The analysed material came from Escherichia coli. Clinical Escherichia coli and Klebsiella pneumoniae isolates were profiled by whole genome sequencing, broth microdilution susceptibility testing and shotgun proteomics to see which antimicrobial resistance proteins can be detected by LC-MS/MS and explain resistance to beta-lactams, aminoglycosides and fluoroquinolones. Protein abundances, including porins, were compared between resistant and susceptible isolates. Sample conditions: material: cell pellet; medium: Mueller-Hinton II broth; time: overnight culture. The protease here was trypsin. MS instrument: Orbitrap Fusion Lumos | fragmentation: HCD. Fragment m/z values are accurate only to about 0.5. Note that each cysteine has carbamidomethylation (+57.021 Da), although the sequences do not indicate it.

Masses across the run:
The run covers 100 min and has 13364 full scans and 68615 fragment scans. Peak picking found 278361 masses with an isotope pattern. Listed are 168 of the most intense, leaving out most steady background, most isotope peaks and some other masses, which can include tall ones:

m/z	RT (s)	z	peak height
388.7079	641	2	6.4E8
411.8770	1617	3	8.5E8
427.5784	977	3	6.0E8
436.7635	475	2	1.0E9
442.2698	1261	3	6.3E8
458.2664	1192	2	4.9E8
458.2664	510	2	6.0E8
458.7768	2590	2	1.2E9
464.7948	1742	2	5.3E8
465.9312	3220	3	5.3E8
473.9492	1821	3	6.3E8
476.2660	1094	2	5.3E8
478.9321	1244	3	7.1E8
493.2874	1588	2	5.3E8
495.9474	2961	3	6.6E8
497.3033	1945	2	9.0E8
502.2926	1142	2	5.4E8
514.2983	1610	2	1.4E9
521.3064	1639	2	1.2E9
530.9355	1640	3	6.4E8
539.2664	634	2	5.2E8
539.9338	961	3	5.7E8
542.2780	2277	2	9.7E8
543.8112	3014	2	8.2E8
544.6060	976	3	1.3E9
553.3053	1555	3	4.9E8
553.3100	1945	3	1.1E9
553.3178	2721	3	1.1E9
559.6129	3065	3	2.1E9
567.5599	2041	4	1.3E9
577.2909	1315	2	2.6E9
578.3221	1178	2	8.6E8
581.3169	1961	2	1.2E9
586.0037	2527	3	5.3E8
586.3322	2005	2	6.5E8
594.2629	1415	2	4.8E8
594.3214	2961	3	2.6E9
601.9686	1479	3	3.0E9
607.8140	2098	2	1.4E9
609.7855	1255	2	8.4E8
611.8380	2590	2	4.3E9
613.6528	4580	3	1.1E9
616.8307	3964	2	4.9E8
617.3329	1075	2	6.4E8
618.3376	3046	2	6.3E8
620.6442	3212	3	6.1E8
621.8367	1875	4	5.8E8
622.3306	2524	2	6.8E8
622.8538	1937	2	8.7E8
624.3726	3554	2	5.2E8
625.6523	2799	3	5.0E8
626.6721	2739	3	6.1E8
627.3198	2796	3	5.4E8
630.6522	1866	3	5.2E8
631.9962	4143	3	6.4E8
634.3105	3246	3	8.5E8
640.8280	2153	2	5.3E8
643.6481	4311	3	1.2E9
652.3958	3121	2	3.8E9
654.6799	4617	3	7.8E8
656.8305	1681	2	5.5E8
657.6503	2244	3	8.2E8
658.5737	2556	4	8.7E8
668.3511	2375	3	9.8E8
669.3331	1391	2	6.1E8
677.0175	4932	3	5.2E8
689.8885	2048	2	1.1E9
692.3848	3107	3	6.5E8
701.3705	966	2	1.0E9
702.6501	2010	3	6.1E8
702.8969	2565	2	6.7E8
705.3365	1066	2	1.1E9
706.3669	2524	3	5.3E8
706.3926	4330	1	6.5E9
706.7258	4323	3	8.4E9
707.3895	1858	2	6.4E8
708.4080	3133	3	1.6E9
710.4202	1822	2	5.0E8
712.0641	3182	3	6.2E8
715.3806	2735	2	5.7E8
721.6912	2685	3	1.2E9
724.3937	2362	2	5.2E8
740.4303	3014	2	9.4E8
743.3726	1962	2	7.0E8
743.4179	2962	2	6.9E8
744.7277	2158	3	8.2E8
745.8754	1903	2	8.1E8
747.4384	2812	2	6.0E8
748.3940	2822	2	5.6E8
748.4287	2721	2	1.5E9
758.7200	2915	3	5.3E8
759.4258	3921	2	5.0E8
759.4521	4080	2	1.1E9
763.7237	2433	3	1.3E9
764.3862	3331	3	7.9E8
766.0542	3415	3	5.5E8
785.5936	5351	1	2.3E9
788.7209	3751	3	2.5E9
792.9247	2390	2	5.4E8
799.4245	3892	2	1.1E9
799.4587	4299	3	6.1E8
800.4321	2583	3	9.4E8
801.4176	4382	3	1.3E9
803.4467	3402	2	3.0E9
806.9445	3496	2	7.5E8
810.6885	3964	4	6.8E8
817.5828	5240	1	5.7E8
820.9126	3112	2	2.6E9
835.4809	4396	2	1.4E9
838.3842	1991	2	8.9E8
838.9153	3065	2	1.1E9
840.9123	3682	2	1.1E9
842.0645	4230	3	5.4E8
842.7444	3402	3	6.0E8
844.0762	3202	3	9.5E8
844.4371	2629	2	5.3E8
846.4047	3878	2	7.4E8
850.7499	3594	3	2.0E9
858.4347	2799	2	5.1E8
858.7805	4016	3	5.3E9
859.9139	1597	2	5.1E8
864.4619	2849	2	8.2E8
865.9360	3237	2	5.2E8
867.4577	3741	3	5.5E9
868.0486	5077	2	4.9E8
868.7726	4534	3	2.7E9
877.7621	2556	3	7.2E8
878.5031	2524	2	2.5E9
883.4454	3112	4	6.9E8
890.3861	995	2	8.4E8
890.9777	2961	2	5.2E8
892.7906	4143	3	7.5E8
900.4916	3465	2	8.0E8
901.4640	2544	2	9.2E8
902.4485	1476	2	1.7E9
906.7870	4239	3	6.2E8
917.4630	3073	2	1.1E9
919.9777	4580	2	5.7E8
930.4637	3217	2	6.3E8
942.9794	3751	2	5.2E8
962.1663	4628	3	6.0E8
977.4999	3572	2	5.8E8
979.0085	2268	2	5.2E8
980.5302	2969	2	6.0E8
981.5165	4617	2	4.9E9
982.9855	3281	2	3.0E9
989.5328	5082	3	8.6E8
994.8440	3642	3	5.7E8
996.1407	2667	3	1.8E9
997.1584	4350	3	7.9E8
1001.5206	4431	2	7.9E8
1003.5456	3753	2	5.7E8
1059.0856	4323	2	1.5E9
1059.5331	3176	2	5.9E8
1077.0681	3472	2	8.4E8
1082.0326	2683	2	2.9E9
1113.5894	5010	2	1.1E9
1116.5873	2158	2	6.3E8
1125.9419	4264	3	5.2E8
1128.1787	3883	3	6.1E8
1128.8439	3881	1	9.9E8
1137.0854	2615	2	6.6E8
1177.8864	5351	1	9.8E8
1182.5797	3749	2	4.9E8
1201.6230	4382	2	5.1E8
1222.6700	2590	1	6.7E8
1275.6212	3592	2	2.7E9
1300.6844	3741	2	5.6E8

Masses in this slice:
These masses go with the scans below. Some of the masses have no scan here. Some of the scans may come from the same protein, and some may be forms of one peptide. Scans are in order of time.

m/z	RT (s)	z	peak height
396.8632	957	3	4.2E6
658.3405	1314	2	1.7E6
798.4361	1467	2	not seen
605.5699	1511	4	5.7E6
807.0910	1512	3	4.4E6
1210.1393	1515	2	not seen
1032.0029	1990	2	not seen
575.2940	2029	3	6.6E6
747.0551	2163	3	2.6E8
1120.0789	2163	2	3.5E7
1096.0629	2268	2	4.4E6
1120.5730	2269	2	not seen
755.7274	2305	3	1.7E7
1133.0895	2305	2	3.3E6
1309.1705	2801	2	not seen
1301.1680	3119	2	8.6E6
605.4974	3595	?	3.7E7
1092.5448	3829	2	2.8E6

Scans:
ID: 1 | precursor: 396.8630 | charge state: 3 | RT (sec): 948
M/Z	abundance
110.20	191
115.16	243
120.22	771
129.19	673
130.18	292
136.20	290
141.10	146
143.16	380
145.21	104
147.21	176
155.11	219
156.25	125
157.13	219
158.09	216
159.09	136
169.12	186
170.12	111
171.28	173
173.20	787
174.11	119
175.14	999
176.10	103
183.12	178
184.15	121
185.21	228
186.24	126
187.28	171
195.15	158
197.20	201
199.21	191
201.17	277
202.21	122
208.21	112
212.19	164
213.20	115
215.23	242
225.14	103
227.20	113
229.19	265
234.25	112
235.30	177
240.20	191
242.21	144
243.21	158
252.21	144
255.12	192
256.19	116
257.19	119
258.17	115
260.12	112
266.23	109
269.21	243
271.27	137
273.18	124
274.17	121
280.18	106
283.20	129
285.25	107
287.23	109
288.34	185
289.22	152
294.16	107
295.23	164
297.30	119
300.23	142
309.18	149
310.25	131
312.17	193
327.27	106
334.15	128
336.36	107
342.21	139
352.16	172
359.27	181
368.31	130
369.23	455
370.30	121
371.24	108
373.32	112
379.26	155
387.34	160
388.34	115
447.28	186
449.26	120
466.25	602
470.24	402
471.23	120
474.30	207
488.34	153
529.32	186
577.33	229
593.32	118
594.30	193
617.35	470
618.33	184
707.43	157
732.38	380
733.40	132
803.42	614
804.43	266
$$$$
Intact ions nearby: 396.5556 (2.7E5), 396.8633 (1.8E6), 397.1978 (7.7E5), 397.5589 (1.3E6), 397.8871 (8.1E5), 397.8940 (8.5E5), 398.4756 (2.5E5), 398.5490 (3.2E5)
Interpreted peaks: y1 at 175.14, y2 at 312.17, y3 at 369.23, y4 at 470.24, y5 at 617.35, y6 at 732.38, y7 at 803.42, b2 at 129.19, b4 at 273.18, b6 2+ at 229.19, y2-H2O at 294.16, y2-NH3 at 295.23, b4-H2O at 255.12, H immonium at 110.20, F immonium at 120.22, y3 M+1 at 370.30, y4 M+1 at 471.23, y5 M+1 at 618.33, y6 M+1 at 733.40, y7 M+1 at 804.43
Peptide: AGGSIADFTGHR (confidence 99%)
Protein: Phytase AppA (appA, P07102)

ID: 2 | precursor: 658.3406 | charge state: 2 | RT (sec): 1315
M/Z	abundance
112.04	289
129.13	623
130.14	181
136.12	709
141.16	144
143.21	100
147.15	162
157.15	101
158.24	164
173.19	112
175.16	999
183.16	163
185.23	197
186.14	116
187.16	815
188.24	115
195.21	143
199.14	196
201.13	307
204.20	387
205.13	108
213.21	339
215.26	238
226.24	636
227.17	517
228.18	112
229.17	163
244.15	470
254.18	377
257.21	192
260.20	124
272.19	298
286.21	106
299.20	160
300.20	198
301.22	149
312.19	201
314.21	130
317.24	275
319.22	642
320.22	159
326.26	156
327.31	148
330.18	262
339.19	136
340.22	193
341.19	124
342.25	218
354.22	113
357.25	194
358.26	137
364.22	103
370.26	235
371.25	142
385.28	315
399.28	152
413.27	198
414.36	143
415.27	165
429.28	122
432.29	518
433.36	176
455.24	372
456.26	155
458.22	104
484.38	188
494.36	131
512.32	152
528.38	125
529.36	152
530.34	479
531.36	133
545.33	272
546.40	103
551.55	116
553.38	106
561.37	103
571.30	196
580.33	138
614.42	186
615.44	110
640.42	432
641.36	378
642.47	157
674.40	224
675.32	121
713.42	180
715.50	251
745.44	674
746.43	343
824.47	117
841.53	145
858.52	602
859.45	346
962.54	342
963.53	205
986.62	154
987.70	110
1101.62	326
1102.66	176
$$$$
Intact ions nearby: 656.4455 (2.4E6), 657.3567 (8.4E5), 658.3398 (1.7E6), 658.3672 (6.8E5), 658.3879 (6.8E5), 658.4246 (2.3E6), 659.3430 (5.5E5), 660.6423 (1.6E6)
Interpreted peaks: y1 at 147.15, y4 at 432.29, y7 at 745.44, b2 at 244.15, b3 at 357.25, b5 at 571.30, y1-H2O at 129.13, y4-NH3 at 415.27, b2-H2O at 226.24, b3-H2O at 339.19, b3-NH3 at 340.22, b5-H2O at 553.38, y4 M+1 at 433.36, y7 M+1 at 746.43
Peptide: DQIVDLTVGNNK (confidence 85%) or RDIAM(ox)AEAGIPR (confidence 10%)
Another sequence also explains some of the peaks.

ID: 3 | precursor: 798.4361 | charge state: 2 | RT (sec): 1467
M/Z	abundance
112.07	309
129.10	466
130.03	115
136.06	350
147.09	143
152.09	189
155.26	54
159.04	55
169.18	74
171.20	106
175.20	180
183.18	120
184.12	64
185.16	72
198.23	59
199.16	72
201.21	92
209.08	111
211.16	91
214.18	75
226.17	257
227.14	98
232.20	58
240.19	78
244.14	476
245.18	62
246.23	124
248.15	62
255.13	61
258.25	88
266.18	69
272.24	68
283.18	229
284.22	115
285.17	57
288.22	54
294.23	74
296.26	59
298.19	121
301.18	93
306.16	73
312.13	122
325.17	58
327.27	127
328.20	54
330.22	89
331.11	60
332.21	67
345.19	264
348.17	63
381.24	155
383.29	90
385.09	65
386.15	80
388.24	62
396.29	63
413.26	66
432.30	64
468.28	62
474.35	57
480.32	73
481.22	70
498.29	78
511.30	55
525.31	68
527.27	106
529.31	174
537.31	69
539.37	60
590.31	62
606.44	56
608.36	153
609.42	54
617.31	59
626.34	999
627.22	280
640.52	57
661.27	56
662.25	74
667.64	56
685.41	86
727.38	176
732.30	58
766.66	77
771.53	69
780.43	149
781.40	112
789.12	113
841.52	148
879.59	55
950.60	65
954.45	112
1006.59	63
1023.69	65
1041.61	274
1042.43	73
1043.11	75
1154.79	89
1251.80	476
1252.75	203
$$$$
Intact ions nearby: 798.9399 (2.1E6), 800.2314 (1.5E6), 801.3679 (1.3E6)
Interpreted peaks: y1 at 147.09, y2 at 246.23, y4 at 432.30, y5 at 529.31, y6 at 626.34, y7 at 727.38, y8 at 841.52, y9 at 954.45, y10 at 1041.61, y11 at 1154.79, y12 at 1251.80, b2 at 244.14, b3 at 345.19, y1-H2O at 129.10, y5-H2O at 511.30, y6-H2O at 608.36, b2-H2O at 226.17, b3-H2O at 327.27, b5-H2O at 537.31, a5 at 527.27, y6 M+1 at 627.22, y10 M+1 at 1042.43, y12 M+1 at 1252.75
Peptide: DKTPLSLNTPPGEVK (confidence 99%)
Protein: Phytase AppA (appA, P07102)

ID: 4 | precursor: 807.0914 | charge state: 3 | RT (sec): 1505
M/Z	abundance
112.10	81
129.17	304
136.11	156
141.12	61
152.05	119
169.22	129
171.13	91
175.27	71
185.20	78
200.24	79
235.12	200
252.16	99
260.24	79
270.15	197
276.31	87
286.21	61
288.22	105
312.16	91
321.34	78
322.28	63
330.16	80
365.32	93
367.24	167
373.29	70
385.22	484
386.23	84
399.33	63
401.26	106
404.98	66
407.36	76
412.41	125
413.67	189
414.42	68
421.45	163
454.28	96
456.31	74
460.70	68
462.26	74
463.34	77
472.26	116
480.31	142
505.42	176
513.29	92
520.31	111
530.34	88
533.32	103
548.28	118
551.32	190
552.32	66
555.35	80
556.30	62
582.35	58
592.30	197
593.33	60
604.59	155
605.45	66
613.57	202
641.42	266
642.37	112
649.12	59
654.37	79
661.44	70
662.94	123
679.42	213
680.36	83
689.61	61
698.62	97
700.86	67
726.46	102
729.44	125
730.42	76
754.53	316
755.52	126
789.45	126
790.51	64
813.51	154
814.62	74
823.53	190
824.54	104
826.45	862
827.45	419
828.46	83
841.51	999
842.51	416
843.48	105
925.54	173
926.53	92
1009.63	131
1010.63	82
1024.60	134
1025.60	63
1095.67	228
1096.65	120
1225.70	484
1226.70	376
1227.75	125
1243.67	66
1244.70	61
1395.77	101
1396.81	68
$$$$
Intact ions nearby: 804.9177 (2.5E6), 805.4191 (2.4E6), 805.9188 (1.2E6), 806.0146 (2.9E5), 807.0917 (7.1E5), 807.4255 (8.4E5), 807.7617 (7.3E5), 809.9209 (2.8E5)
Interpreted peaks: y2 at 276.31, y6 at 592.30, y7 at 729.44, y7 2+ at 365.32, y8 at 826.45, y9 at 925.54, y9 2+ at 463.34, y10 at 1024.60, y11 at 1095.67, y11 2+ at 548.28, b2 at 270.15, b3 at 399.33, b3 2+ at 200.24, b4 at 513.29, b5 at 641.42, b5 2+ at 321.34, b6 at 754.53, b7 at 841.51, b7 2+ at 421.45, b9 at 1009.63, b11 at 1225.70, b11 2+ at 613.57, b12 2+ at 662.94, b13 at 1395.77, b13 2+ at 698.62, y4-NH3 at 401.26, b2-H2O at 252.16, b7-H2O at 823.53, b13-H2O 2+ at 689.61, a1 at 129.17, a6 at 726.46, a7 at 813.51, y5 or b9 2+ at 505.42, y6 M+1 at 593.33, b5 M+1 at 642.37, y7 M+1 at 730.42, b6 M+1 at 755.52, y8 M+1 at 827.45, b7 M+1 at 842.51, y9 M+1 at 926.53, b9 M+1 at 1010.63, y10 M+1 at 1025.60, y11 M+1 at 1096.65, b11 M+1 at 1226.70, b13 M+1 at 1396.81
Peptide: RLENQLSPATDVAVVPHSSAAKE (confidence 99%)
Protein: Lipopolysaccharide assembly protein A (lapA, P0ACV4)

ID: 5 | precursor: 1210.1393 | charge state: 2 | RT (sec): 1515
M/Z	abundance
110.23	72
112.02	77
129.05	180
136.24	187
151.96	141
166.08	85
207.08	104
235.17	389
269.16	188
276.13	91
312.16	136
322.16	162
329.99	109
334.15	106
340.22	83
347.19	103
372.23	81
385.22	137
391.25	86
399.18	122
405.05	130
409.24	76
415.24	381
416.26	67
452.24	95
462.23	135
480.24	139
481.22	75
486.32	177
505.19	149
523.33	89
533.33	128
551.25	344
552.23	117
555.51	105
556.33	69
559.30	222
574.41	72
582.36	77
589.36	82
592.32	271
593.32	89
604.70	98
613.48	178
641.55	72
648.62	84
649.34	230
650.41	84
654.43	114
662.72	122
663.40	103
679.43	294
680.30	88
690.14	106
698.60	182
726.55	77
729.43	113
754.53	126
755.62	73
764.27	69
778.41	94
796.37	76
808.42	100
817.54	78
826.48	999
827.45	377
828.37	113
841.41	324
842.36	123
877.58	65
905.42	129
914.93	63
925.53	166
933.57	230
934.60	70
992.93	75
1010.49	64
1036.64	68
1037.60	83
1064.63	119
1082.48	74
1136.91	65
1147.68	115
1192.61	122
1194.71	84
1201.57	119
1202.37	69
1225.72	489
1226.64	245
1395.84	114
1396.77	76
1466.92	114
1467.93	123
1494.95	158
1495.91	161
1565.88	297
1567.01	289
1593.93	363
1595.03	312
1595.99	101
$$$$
The same neutral mass as scan 4, in a different charge state and at about the same time. Recurring here: scan 4's b11, b13, b13 2+, y2, y6, y7, y8 and y9.
Interpreted peaks: y2 at 276.13, y3 at 347.19, y5 at 505.19, y6 at 592.32, y7 at 729.43, y8 at 826.48, y9 at 925.53, y12 at 1194.71, b3 at 399.18, b5 at 641.55, b6 at 754.53, b7 at 841.41, b11 at 1225.72, b13 at 1395.84, b13 2+ at 698.60, b14 at 1494.95, b15 at 1593.93, b22 2+ at 1136.91, y6-H2O at 574.41, y8-H2O at 808.42, a6 at 726.55, a15 at 1565.88, a5 or b11 2+ at 613.48, H immonium at 110.23, y6 M+1 at 593.32, b6 M+1 at 755.62, y8 M+1 at 827.45, b7 M+1 at 842.36, b11 M+1 at 1226.64, b13 M+1 at 1396.77, b14 M+1 at 1495.91, b15 M+1 at 1595.03
Peptide: RLENQLSPATDVAVVPHSSAAKE (confidence 99%)
Protein: Lipopolysaccharide assembly protein A (lapA, P0ACV4)

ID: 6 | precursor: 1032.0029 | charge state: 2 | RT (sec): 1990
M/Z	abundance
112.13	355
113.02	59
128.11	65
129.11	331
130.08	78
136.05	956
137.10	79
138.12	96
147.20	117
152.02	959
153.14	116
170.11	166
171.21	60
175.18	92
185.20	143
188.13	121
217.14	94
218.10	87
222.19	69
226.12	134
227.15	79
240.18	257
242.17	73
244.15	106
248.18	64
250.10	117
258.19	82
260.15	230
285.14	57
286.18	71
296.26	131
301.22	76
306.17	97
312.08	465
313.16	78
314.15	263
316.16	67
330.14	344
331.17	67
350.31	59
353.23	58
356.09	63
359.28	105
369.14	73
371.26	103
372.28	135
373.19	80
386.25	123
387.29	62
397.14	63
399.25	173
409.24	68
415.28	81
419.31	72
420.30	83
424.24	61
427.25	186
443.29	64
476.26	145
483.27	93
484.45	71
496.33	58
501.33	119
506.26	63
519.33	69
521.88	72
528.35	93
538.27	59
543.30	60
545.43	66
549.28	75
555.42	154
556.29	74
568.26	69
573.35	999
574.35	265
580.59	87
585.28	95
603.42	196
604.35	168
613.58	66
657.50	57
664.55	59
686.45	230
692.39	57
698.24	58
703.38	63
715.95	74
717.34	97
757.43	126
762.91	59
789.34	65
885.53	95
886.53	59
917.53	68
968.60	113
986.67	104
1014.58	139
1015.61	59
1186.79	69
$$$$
Interpreted peaks: y1 at 147.20, y2 at 260.15, y4 at 476.26, y5 at 573.35, y6 at 686.45, y7 at 757.43, y8 at 885.53, y9 at 986.67, y11 at 1186.79, b2 at 258.19, b3 at 386.25, b4 at 501.33, y1-H2O at 129.11, y2-H2O at 242.17, y3-H2O at 371.26, y3-NH3 at 372.28, b2-H2O at 240.18, b3-NH3 at 369.14, b4-H2O at 483.27, b6 or y13 2+ at 717.34, y5 M+1 at 574.35, y8 M+1 at 886.53
Peptide: EKQDESCSLTQALPSELK (confidence 99%)
Protein: Phytase AppA (appA, P07102)

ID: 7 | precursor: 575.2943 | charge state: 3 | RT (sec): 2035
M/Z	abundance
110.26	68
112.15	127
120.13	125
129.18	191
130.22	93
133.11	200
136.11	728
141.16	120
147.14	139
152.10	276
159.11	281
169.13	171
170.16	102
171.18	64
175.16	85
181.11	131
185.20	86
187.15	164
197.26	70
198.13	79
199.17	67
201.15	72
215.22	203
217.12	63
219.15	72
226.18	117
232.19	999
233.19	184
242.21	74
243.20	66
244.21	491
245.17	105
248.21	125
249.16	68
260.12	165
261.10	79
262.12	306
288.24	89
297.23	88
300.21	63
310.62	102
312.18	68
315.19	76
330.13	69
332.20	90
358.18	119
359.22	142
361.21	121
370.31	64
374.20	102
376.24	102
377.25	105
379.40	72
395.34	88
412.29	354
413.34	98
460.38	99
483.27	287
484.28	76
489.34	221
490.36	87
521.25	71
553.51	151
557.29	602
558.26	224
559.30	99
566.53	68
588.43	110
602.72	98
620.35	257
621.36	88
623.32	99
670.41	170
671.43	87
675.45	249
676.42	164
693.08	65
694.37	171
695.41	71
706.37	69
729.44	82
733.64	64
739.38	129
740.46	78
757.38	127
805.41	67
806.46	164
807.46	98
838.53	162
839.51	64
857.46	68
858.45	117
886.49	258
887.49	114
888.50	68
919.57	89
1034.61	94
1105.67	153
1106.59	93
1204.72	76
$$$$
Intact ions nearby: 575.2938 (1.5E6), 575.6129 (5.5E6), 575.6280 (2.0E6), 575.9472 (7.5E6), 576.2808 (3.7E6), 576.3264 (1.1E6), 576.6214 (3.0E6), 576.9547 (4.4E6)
Interpreted peaks: y1 at 147.14, y2 at 248.21, y3 at 376.24, y4 at 489.34, y5 at 588.43, y6 at 675.45, y7 at 838.53, b2 at 288.24, b5 at 557.29, b7 at 757.38, b7 2+ at 379.40, b8 at 886.49, y3-NH3 at 359.22, b7-H2O 2+ at 370.31, a2 at 260.12, a1 or y1-H2O at 129.18, b6 or y12 2+ at 670.41, Y immonium at 136.11, y4 M+1 at 490.36, b5 M+1 at 558.26, y7 M+1 at 839.51, b8 M+1 at 887.49
Peptide: RMPGDLSEYSVIQTK (confidence 99%)
Protein: UTP--glucose-1-phosphate uridylyltransferase (galF, P0AAB7)

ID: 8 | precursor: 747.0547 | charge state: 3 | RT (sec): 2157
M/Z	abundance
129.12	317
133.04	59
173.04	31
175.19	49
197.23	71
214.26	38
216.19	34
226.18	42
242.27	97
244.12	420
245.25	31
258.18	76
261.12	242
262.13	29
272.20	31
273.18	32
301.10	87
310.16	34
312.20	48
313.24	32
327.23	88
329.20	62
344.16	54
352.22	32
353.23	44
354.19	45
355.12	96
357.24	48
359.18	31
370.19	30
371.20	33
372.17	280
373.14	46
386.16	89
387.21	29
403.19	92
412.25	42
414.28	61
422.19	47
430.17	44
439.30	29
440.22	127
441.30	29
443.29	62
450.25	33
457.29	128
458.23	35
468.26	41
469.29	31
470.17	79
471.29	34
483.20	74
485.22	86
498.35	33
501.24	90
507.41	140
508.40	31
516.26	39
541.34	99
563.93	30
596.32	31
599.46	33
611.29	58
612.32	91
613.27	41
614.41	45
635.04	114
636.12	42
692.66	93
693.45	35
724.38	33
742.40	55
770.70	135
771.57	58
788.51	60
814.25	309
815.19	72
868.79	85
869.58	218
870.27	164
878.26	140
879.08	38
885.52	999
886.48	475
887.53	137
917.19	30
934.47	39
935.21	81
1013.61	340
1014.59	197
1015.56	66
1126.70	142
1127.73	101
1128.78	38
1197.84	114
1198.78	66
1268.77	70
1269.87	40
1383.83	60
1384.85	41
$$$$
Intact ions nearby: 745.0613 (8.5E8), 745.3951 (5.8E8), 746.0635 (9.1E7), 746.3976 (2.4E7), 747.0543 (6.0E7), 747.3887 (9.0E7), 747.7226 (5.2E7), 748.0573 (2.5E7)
Interpreted peaks: y1 at 175.19, y3 at 403.19, y4 at 516.26, y7 at 788.51, y8 at 885.52, y8 2+ at 443.29, y9 at 1013.61, y9 2+ at 507.41, y10 at 1126.70, y11 at 1197.84, y12 at 1268.77, y12 2+ at 635.04, y13 at 1383.83, y13 2+ at 692.66, y15 2+ at 770.70, y16 2+ at 814.25, y17 2+ at 878.26, b2 at 129.12, b3 at 244.12, b4 at 372.17, b5 at 485.22, y3-NH3 at 386.16, b3-H2O at 226.18, b4-H2O at 354.19, b4-NH3 at 355.12, b5-NH3 at 468.26, b6-NH3 at 596.32, a3 at 216.19, a5 at 457.29, b4 M+1 at 373.14, y3-NH3 M+1 at 387.21, y8 M+1 at 886.48, y9 M+1 at 1014.59, y10 M+1 at 1127.73, y11 M+1 at 1198.78, y12 M+1 at 1269.87, y13 M+1 at 1384.85
Peptide: AGDQIQSGVDAAIKPGNTLPMR (confidence 99%)
Protein: Large ribosomal subunit protein uL2 (rplB, P60424)

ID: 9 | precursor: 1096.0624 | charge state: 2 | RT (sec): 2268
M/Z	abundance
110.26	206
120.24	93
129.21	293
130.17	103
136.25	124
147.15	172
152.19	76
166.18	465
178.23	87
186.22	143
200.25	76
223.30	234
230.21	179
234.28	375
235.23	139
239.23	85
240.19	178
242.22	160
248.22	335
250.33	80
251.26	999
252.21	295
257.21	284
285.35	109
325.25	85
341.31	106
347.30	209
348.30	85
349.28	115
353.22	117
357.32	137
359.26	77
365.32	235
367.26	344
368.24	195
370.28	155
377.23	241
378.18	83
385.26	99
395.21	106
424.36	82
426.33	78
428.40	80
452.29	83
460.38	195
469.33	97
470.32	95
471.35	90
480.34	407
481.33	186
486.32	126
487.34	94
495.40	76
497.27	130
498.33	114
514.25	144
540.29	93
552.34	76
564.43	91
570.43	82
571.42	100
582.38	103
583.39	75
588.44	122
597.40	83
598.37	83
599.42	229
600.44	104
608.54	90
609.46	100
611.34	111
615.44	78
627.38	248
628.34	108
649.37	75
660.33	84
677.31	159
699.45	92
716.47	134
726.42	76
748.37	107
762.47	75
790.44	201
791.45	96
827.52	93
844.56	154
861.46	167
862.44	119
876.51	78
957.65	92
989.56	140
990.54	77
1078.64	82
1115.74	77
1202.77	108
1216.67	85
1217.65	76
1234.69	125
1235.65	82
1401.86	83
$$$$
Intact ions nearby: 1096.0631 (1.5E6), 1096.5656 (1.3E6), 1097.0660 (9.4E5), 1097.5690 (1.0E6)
Interpreted peaks: y1 at 147.15, y2 at 248.22, y4 at 460.38, y5 at 588.44, y6 at 716.47, y7 at 844.56, y8 at 957.65, y10 at 1115.74, y11 at 1202.77, y13 at 1401.86, b2 at 251.26, b3 at 365.32, b4 at 480.34, b5 at 627.38, b6 at 790.44, b7 at 861.46, b8 at 989.56, b11 at 1234.69, y1-H2O at 129.21, y2-H2O at 230.21, y5-H2O at 570.43, y5-NH3 at 571.42, y6-NH3 at 699.45, y7-NH3 at 827.52, b11-H2O at 1216.67, a2 at 223.30, a4 at 452.29, a5 at 599.42, a6 at 762.47, y3 or b3-H2O at 347.30, H immonium at 110.26, F immonium at 120.24, Y immonium at 136.25, b5 M+1 at 628.34, b6 M+1 at 791.45, b7 M+1 at 862.44, b8 M+1 at 990.54, b11 M+1 at 1235.65
Peptide: IHNDFYAQSSALQQQLVTK (confidence 99%)
Protein: Signaling pathway modulator ZraP (zraP, P0AAB0)

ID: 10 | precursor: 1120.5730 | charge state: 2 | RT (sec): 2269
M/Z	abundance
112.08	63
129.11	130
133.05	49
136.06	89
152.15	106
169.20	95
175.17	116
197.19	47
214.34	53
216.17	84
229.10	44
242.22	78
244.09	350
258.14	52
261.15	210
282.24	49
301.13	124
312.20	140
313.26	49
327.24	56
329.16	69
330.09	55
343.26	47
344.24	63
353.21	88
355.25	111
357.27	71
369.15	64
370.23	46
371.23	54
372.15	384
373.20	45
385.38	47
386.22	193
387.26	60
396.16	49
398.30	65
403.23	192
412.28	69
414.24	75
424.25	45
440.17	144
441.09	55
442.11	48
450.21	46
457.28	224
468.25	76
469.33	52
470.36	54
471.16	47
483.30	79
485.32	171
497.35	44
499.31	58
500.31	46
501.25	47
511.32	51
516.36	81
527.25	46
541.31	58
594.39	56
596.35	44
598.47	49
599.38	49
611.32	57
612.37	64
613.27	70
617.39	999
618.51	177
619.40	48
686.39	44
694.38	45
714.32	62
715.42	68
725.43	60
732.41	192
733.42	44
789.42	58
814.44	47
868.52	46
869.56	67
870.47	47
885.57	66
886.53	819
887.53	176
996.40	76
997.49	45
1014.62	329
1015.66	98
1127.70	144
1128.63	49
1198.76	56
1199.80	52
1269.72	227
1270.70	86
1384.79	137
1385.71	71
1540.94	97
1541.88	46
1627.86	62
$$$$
Compared with scan 8, this peptide measures about 0.99 Da heavier. Recurring here: that scan's b2, b3, b4, b5, y1, y3, y4 and y16 2+.
Interpreted peaks: y1 at 175.17, y3 at 403.23, y4 at 516.36, y5 at 617.39, y6 at 732.41, y7 at 789.42, y8 at 886.53, y9 at 1014.62, y10 at 1127.70, y11 at 1198.76, y12 at 1269.72, y13 at 1384.79, y15 at 1540.94, y16 at 1627.86, y16 2+ at 814.44, b2 at 129.11, b3 at 244.09, b4 at 372.15, b5 at 485.32, b6 at 613.27, y3-NH3 at 386.22, y4-NH3 at 499.31, y6-H2O at 714.32, y6-NH3 at 715.42, y8-H2O at 868.52, b4-NH3 at 355.25, b5-NH3 at 468.25, b6-NH3 at 596.35, a3 at 216.17, a4 at 344.24, a5 at 457.28, b4 M+1 at 373.20, y3-NH3 M+1 at 387.26, y5 M+1 at 618.51, y6 M+1 at 733.42, y8 M+1 at 887.53, y9 M+1 at 1015.66, y10 M+1 at 1128.63, y11 M+1 at 1199.80, y12 M+1 at 1270.70, y13 M+1 at 1385.71, y15 M+1 at 1541.88
Peptide: AGDQIQSGVDAAIKPGN(deam)TLPMR (confidence 98%)
Protein: Large ribosomal subunit protein uL2 (rplB, P60424)

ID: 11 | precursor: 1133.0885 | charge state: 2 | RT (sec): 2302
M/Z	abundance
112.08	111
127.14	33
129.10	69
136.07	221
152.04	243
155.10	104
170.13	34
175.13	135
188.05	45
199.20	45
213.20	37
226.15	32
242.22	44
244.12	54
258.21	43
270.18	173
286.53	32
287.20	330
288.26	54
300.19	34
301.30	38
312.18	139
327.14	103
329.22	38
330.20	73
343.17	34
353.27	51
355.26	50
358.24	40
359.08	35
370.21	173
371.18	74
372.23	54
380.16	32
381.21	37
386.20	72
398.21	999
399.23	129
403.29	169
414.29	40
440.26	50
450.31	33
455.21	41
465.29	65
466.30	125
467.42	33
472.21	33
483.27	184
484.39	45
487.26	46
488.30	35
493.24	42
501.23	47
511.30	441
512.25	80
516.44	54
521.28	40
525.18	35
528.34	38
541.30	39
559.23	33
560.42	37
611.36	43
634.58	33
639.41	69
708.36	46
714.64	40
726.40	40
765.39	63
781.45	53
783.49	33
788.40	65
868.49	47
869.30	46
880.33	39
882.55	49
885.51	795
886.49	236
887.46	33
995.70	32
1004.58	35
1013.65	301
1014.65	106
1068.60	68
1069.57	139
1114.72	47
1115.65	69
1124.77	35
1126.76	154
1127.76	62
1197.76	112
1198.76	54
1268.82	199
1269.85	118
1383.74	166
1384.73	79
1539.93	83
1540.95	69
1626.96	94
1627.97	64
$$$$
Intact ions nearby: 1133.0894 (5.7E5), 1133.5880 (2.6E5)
Against scan 8, the neutral mass is about 26.02 Da heavier. The peaks in common include scan 8's y4, y7, y8, y9, y10, y11, y12 and y13. Shifted by that mass: that scan's b2 to 155.10, b3 to 270.18, b4 to 398.21, b5 to 511.30.
Interpreted peaks: y1 at 175.13, y3 at 403.29, y4 at 516.44, y7 at 788.40, y8 at 885.51, y9 at 1013.65, y10 at 1126.76, y11 at 1197.76, y12 at 1268.82, y13 at 1383.74, y15 at 1539.93, y16 at 1626.96, b2 at 155.10, b3 at 270.18, b4 at 398.21, b5 at 511.30, b6 at 639.41, b7 at 726.40, b8 at 783.49, b9 at 882.55, b11 at 1068.60, y3-NH3 at 386.20, y8-NH3 at 868.49, y9-H2O at 995.70, b4-H2O at 380.16, b4-NH3 at 381.21, b5-H2O at 493.24, b7-H2O at 708.36, b8-H2O at 765.39, a2 at 127.14, a3 at 242.22, a4 at 370.21, a5 at 483.27, a6 at 611.36, b4 M+1 at 399.23, b5 M+1 at 512.25, y8 M+1 at 886.49, y9 M+1 at 1014.65, y10 M+1 at 1127.76, y11 M+1 at 1198.76, y12 M+1 at 1269.85, y13 M+1 at 1384.73, y15 M+1 at 1540.95, y16 M+1 at 1627.97
Peptide: (+26)-AGDQIQSGVDAAIKPGNTLPMR (confidence 90%)
Protein: Large ribosomal subunit protein uL2 (rplB, P60424)

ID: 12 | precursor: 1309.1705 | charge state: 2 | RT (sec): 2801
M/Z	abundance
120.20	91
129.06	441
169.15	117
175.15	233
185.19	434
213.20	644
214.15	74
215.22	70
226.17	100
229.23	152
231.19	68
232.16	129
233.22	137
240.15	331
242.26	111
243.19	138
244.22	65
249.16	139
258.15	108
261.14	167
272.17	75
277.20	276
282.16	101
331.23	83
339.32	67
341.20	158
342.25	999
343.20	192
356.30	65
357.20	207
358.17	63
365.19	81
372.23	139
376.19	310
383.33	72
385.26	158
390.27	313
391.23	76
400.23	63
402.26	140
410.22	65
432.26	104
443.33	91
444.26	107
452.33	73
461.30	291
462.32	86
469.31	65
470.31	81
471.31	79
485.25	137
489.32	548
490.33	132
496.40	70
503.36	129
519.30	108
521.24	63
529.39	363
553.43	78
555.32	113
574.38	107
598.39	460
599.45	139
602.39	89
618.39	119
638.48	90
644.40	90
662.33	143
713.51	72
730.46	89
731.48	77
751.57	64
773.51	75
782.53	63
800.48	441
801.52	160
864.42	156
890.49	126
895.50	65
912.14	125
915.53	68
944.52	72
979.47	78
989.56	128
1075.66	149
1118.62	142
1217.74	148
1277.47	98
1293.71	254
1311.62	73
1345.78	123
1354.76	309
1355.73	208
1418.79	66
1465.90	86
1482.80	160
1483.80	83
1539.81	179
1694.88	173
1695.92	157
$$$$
Interpreted peaks: y1 at 175.15, y2 at 232.16, y3 at 331.23, y4 at 402.26, y6 at 662.33, y8 at 864.42, y9 at 979.47, y13 at 1418.79, b2 at 213.20, b3 at 342.25, b4 at 489.32, b5 at 602.39, y4-NH3 at 385.26, y6-H2O at 644.40, b6-H2O at 713.51, a2 at 185.19, a4 at 461.30, a5 at 574.38, F immonium at 120.20, b4 M+1 at 490.33
Peptide: IVEFIEKPDQPQTLDSDIM(ox)AVGR (confidence 90%)
Protein: UTP--glucose-1-phosphate uridylyltransferase (galF, P0AAB7)

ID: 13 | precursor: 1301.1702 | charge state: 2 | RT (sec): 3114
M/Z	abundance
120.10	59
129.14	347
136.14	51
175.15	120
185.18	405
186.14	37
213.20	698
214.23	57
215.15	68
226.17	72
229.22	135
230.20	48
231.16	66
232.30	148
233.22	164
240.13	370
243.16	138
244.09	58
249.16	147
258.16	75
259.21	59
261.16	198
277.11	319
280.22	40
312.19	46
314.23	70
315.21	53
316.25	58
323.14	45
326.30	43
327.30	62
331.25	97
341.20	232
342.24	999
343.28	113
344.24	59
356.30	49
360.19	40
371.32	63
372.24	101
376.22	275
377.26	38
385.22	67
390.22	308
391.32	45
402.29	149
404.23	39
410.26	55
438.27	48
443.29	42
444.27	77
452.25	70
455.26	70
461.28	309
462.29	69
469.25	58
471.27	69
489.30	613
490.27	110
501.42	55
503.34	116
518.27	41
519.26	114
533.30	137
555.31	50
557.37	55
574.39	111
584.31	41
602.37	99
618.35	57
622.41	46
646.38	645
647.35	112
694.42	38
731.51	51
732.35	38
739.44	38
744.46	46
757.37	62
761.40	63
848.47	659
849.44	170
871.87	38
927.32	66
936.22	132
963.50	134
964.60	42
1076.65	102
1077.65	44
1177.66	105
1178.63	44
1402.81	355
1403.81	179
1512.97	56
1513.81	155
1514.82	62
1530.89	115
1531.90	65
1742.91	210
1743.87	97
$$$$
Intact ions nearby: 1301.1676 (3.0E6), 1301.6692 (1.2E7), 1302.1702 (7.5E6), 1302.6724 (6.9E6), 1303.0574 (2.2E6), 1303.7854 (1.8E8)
Compared with scan 12, the neutral mass is about 16.00 Da lighter. The peaks in common include scan 12's b2, b3, b4, b5, y1, y2, y3 and y4. Shifted by that mass: that scan's y6 to 646.38, y8 to 848.47, y9 to 963.50, y13 to 1402.81.
Interpreted peaks: y1 at 175.15, y2 at 232.30, y3 at 331.25, y4 at 402.29, y5 at 533.30, y6 at 646.38, y7 at 761.40, y8 at 848.47, y9 at 963.50, y10 at 1076.65, y11 at 1177.66, y13 at 1402.81, y14 at 1530.89, y16 at 1742.91, y17 2+ at 936.22, b2 at 213.20, b3 at 342.24, b4 at 489.30, b5 at 602.37, b6 at 731.51, y2-NH3 at 215.15, y4-NH3 at 385.22, y7-NH3 at 744.46, y14-NH3 at 1513.81, b4-H2O at 471.27, b5-H2O at 584.31, a2 at 185.18, a4 at 461.28, a5 at 574.39, F immonium at 120.10, b4 M+1 at 490.27, y6 M+1 at 647.35, y8 M+1 at 849.44, y9 M+1 at 964.60, y10 M+1 at 1077.65, y11 M+1 at 1178.63, y13 M+1 at 1403.81, y14-NH3 M+1 at 1514.82, y14 M+1 at 1531.90, y16 M+1 at 1743.87
Peptide: IVEFIEKPDQPQTLDSDIMAVGR (confidence 99%)
Protein: UTP--glucose-1-phosphate uridylyltransferase (galF, P0AAB7)

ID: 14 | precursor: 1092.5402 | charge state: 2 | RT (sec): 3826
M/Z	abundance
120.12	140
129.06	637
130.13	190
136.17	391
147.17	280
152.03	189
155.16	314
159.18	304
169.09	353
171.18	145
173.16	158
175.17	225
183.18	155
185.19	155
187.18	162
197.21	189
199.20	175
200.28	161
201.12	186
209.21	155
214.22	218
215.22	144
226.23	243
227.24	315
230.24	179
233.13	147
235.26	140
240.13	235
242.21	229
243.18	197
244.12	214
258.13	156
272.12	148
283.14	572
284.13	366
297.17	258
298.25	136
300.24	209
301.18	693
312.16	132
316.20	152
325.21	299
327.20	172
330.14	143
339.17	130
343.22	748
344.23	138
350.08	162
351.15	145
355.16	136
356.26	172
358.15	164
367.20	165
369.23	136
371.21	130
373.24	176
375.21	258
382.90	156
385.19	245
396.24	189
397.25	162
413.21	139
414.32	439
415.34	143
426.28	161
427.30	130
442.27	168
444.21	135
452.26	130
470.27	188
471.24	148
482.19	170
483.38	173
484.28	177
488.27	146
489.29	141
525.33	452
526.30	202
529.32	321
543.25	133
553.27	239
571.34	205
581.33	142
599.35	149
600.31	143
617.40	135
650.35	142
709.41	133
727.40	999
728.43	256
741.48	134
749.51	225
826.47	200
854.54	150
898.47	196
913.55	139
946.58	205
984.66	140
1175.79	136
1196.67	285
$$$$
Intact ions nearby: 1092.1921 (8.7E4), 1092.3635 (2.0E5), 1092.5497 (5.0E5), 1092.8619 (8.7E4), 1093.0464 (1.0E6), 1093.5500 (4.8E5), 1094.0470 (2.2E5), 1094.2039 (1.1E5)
Interpreted peaks: y1 at 147.17, y3 at 343.22, y4 at 529.32, y6 at 727.40, y7 at 913.55, y8 at 984.66, y10 at 1196.67, b2 at 173.16, b3 at 301.18, b4 at 414.32, y1-H2O at 129.06, y3-H2O at 325.21, y6-H2O at 709.41, b2-H2O at 155.16, b3-H2O at 283.14, b4-H2O at 396.24, W immonium at 159.18, b4 M+1 at 415.34, y6 M+1 at 728.43
Peptide: ATQLMQDVTPDAWPTWPVK (confidence 99%)
Protein: Phytase AppA (appA, P07102)

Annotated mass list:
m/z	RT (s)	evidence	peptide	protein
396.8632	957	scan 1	AGGSIADFTGHR	appA
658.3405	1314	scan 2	DQIVDLTVGNNK	-
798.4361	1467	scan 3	DKTPLSLNTPPGEVK	appA
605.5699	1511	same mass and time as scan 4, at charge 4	RLENQLSPATDVAVVPHSSAAKE	lapA
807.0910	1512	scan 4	RLENQLSPATDVAVVPHSSAAKE	lapA
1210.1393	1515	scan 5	RLENQLSPATDVAVVPHSSAAKE	lapA
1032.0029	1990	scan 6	EKQDESCSLTQALPSELK	appA
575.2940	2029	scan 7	RMPGDLSEYSVIQTK	galF
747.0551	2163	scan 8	AGDQIQSGVDAAIKPGNTLPMR	rplB
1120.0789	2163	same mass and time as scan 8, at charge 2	AGDQIQSGVDAAIKPGNTLPMR	rplB
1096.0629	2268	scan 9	IHNDFYAQSSALQQQLVTK	zraP
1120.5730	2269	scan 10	AGDQIQSGVDAAIKPGN(deam)TLPMR	rplB
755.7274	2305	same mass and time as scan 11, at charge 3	(+26)-AGDQIQSGVDAAIKPGNTLPMR	rplB
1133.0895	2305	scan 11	(+26)-AGDQIQSGVDAAIKPGNTLPMR	rplB
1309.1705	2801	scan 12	IVEFIEKPDQPQTLDSDIM(ox)AVGR	galF
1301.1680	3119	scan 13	IVEFIEKPDQPQTLDSDIMAVGR	galF
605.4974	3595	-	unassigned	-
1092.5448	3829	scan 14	ATQLMQDVTPDAWPTWPVK	appA

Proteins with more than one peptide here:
- Scans 1, 3, 6 and 14: 4 peptides of Phytase AppA (appA, P07102). These scans cover residues 47-65, 170-181, 204-221 and 384-398 of its 432 residues.
- Scans 7, 12 and 13: 2 peptides of UTP--glucose-1-phosphate uridylyltransferase (galF, P0AAB7). These scans cover residues 166-180 and 192-214 of its 297 residues.